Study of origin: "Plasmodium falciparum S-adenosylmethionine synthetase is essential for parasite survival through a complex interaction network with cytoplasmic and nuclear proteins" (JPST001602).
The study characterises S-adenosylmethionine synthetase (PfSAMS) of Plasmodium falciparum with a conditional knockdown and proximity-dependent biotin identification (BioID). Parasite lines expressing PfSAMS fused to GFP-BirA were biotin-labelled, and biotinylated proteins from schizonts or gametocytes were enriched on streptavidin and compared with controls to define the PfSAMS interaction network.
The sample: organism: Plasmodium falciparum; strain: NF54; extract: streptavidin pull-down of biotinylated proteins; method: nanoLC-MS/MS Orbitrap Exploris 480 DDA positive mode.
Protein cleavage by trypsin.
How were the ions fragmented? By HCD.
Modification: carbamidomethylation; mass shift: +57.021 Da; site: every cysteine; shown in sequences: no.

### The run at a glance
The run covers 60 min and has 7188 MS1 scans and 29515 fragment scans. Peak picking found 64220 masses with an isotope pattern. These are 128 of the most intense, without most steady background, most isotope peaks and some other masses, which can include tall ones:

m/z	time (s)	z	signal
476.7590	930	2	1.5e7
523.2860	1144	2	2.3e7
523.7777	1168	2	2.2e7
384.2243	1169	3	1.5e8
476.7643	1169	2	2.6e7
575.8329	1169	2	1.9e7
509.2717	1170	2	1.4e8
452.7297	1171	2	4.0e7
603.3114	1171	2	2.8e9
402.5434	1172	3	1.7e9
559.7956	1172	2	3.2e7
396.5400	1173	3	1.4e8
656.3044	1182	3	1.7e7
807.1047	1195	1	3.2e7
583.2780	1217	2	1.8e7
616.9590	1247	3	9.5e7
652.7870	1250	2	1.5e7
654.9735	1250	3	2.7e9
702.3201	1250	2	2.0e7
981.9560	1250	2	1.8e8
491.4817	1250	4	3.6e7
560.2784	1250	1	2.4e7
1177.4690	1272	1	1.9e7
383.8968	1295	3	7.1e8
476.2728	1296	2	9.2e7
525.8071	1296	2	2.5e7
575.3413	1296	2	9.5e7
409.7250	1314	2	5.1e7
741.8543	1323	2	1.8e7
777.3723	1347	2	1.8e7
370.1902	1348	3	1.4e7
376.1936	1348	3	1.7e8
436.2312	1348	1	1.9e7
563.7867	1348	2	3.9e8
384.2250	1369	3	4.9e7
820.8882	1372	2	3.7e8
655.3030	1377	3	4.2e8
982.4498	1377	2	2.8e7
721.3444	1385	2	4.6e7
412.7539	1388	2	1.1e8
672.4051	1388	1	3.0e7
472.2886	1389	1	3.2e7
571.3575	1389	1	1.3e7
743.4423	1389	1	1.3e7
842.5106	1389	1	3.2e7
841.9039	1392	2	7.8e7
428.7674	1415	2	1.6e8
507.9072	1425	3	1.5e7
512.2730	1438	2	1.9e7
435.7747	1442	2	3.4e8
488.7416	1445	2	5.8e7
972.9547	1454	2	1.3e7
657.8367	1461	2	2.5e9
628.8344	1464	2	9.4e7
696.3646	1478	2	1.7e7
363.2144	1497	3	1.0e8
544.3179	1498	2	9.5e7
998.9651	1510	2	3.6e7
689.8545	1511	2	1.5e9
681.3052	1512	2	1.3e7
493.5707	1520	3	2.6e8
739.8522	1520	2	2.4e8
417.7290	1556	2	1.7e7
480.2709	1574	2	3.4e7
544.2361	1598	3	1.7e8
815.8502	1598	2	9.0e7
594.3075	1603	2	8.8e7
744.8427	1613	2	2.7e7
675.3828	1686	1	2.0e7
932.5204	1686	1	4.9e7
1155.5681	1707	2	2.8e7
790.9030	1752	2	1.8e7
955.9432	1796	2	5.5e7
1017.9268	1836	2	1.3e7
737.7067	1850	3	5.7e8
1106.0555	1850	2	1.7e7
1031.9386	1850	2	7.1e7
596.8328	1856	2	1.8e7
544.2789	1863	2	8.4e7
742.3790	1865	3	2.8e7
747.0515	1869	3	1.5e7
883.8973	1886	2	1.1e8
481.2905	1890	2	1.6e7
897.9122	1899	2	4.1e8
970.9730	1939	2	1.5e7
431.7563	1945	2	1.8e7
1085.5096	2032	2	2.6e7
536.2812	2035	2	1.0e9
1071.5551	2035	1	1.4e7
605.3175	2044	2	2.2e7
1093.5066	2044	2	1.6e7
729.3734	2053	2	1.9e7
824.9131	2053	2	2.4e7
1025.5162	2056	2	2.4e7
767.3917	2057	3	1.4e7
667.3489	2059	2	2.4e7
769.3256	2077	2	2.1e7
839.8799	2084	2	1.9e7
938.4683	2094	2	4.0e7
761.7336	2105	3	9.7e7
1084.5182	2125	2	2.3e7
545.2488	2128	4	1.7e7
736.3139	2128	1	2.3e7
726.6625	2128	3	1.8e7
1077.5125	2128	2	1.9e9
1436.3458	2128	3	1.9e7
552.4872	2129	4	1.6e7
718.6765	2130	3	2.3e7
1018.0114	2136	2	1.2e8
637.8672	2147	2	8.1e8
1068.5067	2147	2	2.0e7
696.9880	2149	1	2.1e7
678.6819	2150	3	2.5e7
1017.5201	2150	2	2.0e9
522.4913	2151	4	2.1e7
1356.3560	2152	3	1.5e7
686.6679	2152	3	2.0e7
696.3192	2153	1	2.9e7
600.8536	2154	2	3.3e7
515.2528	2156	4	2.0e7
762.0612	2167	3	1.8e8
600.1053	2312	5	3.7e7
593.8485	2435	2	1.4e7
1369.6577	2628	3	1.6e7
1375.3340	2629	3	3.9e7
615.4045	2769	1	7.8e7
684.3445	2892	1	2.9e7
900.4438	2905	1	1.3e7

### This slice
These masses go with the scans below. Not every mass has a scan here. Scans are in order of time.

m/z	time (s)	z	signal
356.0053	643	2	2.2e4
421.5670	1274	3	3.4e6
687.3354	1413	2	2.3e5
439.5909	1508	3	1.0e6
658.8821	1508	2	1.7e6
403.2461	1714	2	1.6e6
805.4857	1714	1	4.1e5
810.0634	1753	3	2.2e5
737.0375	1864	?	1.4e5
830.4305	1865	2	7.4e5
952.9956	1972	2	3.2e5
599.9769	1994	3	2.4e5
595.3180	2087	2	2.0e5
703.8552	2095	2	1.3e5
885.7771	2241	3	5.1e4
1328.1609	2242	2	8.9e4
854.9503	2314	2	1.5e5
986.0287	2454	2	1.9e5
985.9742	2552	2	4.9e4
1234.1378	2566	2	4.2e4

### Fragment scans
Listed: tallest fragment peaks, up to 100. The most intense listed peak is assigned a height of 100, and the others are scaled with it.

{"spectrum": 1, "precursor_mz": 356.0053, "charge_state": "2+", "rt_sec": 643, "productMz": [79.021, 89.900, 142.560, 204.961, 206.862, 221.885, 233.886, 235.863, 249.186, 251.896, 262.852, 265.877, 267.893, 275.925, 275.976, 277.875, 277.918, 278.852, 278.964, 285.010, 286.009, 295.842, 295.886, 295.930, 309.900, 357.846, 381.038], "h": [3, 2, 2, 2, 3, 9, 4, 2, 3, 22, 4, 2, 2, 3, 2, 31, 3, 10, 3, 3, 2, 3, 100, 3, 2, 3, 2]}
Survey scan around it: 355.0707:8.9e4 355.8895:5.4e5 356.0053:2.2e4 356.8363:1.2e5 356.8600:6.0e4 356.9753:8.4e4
Assignments: no assignments
Possible identities: unidentified

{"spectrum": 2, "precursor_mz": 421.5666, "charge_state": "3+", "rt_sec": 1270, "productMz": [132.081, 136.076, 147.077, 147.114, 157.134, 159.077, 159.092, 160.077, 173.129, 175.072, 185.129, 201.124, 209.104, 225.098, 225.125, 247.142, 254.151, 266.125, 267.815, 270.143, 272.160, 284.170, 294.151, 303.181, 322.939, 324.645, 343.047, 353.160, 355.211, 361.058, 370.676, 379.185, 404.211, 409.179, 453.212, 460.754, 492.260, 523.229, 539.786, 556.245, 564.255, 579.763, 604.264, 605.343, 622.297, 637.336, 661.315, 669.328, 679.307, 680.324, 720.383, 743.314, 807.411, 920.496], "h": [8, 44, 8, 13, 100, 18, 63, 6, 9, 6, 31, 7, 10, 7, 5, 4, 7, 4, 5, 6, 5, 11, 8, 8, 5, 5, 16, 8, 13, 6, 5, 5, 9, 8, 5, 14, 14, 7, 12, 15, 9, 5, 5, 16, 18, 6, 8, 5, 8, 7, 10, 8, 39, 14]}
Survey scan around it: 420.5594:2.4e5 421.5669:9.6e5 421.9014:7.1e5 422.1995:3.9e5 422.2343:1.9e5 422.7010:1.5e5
Assignments:
m/z 147.114: y1 +K
m/z 720.383: y7
m/z 807.411: y8 +S
m/z 404.211: y8++
m/z 920.496: y9 +I
m/z 460.754: y9++
m/z 201.124: y2-NH3
m/z 225.125: b2-NH3
Possible identities:
* QITISAVGM[+15.9949]QAK (good)

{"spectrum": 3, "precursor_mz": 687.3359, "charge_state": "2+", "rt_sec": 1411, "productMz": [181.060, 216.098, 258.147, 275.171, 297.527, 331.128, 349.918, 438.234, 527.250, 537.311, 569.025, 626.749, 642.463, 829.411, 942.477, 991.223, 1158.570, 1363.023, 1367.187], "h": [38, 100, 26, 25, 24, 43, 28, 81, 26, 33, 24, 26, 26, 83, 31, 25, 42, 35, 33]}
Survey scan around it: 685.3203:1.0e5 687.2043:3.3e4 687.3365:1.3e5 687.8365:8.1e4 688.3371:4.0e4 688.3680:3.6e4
Assignments:
m/z 275.171: y2 +QK
m/z 438.234: y3 +Y
m/z 537.311: y4 +V
m/z 829.411: y6 +YE
m/z 1158.570: y9 +DTI
m/z 216.098: b2 +SQ
m/z 331.128: b3 +D
m/z 258.147: y2-NH3
m/z 527.250: b5-H2O
Possible identities:
* SQDTIYEVYQK (firm)

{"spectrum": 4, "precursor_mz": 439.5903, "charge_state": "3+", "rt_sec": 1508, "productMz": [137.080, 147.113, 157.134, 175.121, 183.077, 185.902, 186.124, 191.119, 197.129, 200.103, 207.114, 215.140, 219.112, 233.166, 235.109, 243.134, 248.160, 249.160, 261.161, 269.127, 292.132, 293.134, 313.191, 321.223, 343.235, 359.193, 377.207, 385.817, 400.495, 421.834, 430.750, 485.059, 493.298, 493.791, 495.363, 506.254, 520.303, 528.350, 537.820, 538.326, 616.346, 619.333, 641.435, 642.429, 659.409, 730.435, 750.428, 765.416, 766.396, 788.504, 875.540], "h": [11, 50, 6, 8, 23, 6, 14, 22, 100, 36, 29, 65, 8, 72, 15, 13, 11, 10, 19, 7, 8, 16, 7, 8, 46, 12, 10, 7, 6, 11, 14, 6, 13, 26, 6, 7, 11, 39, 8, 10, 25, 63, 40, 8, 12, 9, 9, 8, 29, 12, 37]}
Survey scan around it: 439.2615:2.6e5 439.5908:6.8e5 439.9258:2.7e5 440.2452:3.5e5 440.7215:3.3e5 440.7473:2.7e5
Assignments:
m/z 147.113: y1 +K
m/z 343.235: y3 +PV
m/z 528.350: y5 +GK
m/z 641.435: y6 +L
m/z 321.223: y6++
m/z 788.504: y7 +F
m/z 875.540: y8 +S
m/z 537.820: y10++ +AQ
m/z 243.134: b2 +EI
m/z 493.298: y9-H2O++
m/z 493.791: y9-NH3++
m/z 215.140: a2
Possible identities:
* EIAQSFLGKPVK (firm)

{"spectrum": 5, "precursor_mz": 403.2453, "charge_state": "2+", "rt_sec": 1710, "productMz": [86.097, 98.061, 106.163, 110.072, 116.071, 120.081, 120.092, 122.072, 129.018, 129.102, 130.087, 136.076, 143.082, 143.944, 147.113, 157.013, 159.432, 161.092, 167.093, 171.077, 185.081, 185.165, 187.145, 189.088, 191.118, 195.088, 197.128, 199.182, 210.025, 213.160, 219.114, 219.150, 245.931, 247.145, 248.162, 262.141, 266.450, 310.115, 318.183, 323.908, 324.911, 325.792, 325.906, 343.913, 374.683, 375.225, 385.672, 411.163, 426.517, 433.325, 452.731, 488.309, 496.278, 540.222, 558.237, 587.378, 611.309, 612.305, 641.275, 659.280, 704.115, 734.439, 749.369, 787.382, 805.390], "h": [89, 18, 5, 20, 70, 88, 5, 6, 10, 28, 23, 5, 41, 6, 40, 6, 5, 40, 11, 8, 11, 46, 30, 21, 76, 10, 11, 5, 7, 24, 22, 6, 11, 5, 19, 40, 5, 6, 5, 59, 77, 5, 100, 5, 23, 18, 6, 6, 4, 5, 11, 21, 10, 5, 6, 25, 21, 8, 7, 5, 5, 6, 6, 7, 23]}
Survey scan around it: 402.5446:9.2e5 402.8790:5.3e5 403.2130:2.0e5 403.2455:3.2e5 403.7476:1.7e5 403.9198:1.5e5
Assignments:
m/z 147.113: y1 +K
m/z 262.141: y2 +D
m/z 375.225: y3 +I
m/z 488.309: y4 +L
m/z 587.378: y5 +V
m/z 219.114: b2 +AF
m/z 318.183: b3 +V
m/z 129.102: y1-H2O
m/z 130.087: y1-NH3
m/z 191.118: a2
m/z 86.097: imm L/I
m/z 120.081: imm F
Possible identities:
* AFVLIDK (firm)

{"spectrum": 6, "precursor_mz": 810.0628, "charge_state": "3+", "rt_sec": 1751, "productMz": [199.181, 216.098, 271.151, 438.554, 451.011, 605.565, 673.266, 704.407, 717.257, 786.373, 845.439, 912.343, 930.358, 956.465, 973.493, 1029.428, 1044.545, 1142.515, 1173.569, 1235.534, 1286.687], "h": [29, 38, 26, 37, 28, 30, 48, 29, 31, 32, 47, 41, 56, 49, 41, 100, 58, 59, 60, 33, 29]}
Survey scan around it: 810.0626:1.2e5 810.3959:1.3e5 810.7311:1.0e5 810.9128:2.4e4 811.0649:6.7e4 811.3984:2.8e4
Assignments:
m/z 845.439: y7
m/z 973.493: y8 +Q
m/z 1044.545: y9 +A
m/z 1173.569: y10 +E
m/z 673.266: b5
m/z 930.358: b7 +QE
m/z 1029.428: b8 +V
m/z 1142.515: b9 +L
m/z 956.465: y8-NH3
m/z 912.343: b7-H2O
Possible identities:
* EQYHDQEVLLEAQNNDEILK (good)

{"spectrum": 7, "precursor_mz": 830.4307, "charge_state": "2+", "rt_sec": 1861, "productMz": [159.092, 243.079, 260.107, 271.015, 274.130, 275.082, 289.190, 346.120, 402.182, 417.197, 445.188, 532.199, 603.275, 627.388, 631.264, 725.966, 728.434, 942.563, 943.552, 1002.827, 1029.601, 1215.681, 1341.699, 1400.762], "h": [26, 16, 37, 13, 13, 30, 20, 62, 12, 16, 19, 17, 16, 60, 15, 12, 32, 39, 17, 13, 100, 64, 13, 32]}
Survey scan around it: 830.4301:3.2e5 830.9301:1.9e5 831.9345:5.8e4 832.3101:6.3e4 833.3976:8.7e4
Assignments:
m/z 289.190: y3 +AAK
m/z 627.388: y7
m/z 728.434: y8 +T
m/z 942.563: y10 +LT
m/z 1029.601: y11 +S
m/z 1215.681: y12 +W
m/z 1400.762: y15 +GGA
m/z 260.107: b2 +VC
m/z 445.188: b5 +GGA
m/z 631.264: b6 +W
m/z 417.197: a5
m/z 603.275: a6
m/z 275.082: int(CGG)
m/z 346.120: int(CGGA)
m/z 402.182: int(GAWS)
m/z 159.092: imm W
Possible identities:
* VCGGAWSLTTPAAVAAK (good)

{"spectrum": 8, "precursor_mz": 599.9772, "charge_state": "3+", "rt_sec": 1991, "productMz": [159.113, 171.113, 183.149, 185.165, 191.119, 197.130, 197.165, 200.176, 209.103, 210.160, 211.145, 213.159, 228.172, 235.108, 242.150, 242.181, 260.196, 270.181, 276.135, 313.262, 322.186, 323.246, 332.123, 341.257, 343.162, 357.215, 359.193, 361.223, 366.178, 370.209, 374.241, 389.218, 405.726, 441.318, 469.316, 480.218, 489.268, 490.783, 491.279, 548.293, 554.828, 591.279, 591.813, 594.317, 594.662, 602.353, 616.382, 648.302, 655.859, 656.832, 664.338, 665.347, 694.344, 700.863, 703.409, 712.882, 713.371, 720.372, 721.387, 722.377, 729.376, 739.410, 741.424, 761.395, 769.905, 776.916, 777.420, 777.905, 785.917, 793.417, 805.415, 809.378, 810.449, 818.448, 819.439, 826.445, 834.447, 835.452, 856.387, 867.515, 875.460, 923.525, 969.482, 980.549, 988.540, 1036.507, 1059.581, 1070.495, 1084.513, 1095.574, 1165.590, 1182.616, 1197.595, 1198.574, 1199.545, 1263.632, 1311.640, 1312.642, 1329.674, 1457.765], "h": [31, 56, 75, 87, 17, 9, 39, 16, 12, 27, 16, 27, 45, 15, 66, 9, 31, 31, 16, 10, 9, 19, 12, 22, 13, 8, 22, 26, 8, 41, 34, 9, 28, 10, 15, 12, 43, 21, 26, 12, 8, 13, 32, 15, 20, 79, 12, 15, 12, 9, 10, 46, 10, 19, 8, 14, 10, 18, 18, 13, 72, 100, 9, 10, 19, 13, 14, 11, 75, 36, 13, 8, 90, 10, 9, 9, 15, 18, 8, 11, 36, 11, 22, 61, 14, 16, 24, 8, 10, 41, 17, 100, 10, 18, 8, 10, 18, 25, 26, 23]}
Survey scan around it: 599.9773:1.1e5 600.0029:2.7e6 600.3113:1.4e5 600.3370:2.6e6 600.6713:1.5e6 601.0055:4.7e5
Assignments: no assignments
Possible identities: no confident match

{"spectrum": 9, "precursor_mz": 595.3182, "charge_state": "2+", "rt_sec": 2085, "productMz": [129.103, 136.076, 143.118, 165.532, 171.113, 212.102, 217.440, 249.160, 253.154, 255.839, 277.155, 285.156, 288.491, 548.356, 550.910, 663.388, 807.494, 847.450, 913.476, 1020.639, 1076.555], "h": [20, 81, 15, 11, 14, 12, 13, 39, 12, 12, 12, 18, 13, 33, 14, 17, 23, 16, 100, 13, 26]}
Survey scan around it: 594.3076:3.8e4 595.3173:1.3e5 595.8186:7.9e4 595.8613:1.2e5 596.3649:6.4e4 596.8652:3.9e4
Assignments:
m/z 548.356: y4
m/z 663.388: y5 +D
m/z 913.476: y7 +SY
m/z 277.155: b2 +IY
m/z 249.160: a2
m/z 136.076: imm Y
Possible identities:
* IYSYDIFIR (firm)

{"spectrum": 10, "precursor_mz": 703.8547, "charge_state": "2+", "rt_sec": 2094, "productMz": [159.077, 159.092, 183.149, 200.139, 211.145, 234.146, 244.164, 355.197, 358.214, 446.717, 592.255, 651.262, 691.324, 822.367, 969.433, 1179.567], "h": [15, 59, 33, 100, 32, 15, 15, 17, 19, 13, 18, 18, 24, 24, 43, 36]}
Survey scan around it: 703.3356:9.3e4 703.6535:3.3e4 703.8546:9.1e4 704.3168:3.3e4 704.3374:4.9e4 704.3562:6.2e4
Assignments:
m/z 234.146: y2 +SK
m/z 592.255: y5 +QN[+0.9840]D
m/z 691.324: y6 +V
m/z 822.367: y7 +M
m/z 969.433: y8 +F
m/z 1179.567: y10 +PL
m/z 200.139: a2
m/z 183.149: int(IP-CO)
m/z 211.145: int(IP)
m/z 358.214: int(PLF)
Possible identities:
* NIPLFMVQN[+0.9840]DSK (fair)
* NIPLFMVQ[+0.9840]NDSK (speculative)
Localization is not certain.

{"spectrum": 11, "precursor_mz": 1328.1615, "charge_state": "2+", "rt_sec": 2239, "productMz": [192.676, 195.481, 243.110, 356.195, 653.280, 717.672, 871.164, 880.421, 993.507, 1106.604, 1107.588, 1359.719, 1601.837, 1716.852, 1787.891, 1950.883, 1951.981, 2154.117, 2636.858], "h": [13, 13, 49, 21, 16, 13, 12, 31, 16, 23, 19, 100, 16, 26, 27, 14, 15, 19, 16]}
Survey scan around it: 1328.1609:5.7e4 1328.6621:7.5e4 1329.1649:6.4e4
Assignments:
m/z 653.280: y5
m/z 880.421: y7 +QV
m/z 993.507: y8 +I
m/z 1106.604: y9 +L
m/z 1359.719: y12 +PGV
m/z 1601.837: y14 +NQ
m/z 1716.852: y15 +D
m/z 1787.891: y16 +A
m/z 243.110: b2 +NQ
m/z 356.195: b3 +I
Possible identities:
* NQIFTTYADNQPGVLIQVYEGER (good)

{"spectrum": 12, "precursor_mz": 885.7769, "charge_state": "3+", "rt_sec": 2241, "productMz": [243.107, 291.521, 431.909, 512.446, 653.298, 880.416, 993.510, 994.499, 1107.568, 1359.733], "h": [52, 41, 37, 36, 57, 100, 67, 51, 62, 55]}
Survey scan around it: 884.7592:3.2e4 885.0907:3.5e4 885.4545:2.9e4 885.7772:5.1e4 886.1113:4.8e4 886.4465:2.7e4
The same neutral mass as scan 11, at another charge and at about the same time. The peaks in common include that scan's b2, y7, y8 and y12.
Assignments:
m/z 653.298: y5
m/z 880.416: y7 +QV
m/z 993.510: y8 +I
m/z 1359.733: y12
m/z 243.107: b2 +NQ
Possible identities:
* NQIFTTYADNQPGVLIQVYEGER (tentative)

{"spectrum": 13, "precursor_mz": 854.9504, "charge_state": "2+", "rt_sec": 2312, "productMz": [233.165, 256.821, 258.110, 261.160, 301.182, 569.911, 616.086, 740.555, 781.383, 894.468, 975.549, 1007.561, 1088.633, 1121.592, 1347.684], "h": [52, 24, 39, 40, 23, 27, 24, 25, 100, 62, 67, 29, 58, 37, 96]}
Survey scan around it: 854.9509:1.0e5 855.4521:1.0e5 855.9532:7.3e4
Assignments:
m/z 781.383: y7
m/z 894.468: y8 +I
m/z 1007.561: y9 +L
m/z 1121.592: y10 +N
m/z 1347.684: y12 +PE
m/z 261.160: b2 +FI
m/z 233.165: a2
Possible identities:
* FITPENLIGYSEIGR (good)

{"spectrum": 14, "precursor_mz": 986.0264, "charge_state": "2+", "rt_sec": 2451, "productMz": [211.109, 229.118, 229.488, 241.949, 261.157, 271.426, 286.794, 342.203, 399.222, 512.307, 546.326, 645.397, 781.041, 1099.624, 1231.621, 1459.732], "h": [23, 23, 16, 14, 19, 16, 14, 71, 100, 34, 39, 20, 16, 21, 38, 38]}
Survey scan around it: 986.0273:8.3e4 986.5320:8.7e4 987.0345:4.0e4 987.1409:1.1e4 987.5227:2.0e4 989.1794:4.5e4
Assignments:
m/z 261.157: y2 +NK
m/z 546.326: y5 +ATI
m/z 645.397: y6 +V
m/z 1231.621: y12
m/z 1459.732: y14 +DI
m/z 229.118: b2 +[+42.0106]-SV
m/z 342.203: b3 +L
m/z 399.222: b4 +G
m/z 512.307: b5 +I
m/z 211.109: b2-H2O
Possible identities:
* [+42.0106]-SVLGIDIGNDNSVVATINK (good)

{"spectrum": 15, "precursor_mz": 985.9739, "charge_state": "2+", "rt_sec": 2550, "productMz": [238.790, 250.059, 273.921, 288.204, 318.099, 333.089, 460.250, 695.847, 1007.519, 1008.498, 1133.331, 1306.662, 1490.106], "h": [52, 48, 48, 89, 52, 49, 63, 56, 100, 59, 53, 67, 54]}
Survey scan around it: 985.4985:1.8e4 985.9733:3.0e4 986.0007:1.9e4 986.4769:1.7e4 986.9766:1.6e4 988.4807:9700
Assignments:
m/z 288.204: y2 +LR
m/z 460.250: y4 +GD
m/z 1007.519: y9
m/z 1306.662: y12 +DAL
Possible identities:
* YTDDGLDALTFIADGDLR (tentative)

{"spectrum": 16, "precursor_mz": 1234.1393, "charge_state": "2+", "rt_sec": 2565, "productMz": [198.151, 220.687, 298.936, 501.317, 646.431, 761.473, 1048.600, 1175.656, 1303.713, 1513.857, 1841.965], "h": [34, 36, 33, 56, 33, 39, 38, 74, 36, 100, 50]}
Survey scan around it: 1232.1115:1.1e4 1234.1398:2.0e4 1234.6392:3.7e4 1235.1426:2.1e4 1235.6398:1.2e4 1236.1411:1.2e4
Assignments:
m/z 501.317: y5
m/z 761.473: y7 +LF
m/z 1175.656: y11
m/z 1303.713: y12 +Q
m/z 1513.857: y14 +PL
Possible identities:
* GLDLNGGPDDPLQQTGQLFGGLVR (tentative)

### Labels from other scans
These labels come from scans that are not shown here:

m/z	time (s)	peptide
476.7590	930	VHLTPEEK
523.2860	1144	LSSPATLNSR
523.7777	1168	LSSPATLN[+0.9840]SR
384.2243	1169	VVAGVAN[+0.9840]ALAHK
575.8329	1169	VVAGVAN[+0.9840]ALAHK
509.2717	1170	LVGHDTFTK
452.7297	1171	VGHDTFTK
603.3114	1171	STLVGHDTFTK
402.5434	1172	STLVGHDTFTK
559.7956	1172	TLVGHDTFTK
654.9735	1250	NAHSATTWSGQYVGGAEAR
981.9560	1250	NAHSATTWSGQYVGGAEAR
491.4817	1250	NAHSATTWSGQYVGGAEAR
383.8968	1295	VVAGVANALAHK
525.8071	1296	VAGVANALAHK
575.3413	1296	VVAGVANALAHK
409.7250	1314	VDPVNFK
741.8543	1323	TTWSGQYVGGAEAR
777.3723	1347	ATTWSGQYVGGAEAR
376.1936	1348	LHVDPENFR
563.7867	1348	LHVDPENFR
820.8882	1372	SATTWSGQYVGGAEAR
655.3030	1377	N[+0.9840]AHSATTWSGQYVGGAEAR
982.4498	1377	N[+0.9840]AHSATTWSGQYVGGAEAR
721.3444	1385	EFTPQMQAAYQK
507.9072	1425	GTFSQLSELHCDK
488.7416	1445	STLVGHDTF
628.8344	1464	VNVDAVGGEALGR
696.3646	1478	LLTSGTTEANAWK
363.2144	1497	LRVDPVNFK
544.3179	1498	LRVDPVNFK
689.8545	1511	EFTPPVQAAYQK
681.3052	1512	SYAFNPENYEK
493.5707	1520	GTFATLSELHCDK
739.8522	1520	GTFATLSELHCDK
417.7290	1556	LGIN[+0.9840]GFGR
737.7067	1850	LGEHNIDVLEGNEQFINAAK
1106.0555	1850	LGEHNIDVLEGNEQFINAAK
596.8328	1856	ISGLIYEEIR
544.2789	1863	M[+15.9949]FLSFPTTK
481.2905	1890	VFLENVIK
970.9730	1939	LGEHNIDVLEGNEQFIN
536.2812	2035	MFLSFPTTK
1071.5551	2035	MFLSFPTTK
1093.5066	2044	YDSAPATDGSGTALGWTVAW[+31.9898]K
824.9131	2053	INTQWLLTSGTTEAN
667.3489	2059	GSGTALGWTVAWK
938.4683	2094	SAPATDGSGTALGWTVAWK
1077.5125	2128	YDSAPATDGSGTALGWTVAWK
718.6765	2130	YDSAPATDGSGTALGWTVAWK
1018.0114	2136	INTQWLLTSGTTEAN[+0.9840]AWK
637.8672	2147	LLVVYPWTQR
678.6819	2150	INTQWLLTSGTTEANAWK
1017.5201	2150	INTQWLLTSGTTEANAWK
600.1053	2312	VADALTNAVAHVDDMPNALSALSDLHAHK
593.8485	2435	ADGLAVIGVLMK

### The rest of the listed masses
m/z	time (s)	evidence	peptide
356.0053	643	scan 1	unassigned
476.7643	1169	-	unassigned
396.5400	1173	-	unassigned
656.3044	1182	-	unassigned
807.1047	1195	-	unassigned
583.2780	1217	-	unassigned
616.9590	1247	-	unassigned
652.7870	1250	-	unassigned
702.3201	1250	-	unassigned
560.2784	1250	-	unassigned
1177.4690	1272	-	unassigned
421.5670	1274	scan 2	QITISAVGM[+15.9949]QAK
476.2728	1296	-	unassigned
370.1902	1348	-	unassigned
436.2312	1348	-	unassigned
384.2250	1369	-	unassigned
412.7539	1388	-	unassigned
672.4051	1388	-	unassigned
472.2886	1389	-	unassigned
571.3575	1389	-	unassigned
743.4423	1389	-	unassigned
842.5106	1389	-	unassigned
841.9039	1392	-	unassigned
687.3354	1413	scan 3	SQDTIYEVYQK
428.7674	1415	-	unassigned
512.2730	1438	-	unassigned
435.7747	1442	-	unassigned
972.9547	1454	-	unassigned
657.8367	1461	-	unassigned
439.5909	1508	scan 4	EIAQSFLGKPVK
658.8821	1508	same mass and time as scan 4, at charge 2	EIAQSFLGKPVK
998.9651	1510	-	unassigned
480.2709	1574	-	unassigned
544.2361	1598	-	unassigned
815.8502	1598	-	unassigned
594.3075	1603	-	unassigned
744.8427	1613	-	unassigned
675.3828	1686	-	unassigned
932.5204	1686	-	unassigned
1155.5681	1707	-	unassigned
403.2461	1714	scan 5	AFVLIDK
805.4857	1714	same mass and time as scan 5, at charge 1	AFVLIDK
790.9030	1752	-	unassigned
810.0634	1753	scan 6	EQYHDQEVLLEAQNNDEILK
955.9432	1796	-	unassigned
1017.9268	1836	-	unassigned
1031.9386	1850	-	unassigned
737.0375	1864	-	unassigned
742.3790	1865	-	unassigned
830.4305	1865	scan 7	VCGGAWSLTTPAAVAAK
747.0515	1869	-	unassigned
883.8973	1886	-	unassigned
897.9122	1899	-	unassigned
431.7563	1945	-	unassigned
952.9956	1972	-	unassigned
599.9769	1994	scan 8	unassigned
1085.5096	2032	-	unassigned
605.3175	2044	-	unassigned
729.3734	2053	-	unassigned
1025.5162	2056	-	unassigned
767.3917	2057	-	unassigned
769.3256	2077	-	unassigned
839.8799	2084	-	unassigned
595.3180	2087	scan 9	IYSYDIFIR
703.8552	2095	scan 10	NIPLFMVQN[+0.9840]DSK (site uncertain)
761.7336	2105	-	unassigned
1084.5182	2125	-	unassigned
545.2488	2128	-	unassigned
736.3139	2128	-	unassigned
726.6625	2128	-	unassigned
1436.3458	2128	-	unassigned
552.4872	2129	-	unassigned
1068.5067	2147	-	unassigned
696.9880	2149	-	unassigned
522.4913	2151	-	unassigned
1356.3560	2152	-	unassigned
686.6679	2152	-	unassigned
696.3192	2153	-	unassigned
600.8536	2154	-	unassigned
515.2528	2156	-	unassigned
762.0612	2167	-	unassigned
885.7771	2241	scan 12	NQIFTTYADNQPGVLIQVYEGER (uncertain)
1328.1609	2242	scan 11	NQIFTTYADNQPGVLIQVYEGER
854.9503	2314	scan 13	FITPENLIGYSEIGR
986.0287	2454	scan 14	[+42.0106]-SVLGIDIGNDNSVVATINK
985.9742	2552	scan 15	YTDDGLDALTFIADGDLR (uncertain)
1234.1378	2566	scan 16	GLDLNGGPDDPLQQTGQLFGGLVR (uncertain)
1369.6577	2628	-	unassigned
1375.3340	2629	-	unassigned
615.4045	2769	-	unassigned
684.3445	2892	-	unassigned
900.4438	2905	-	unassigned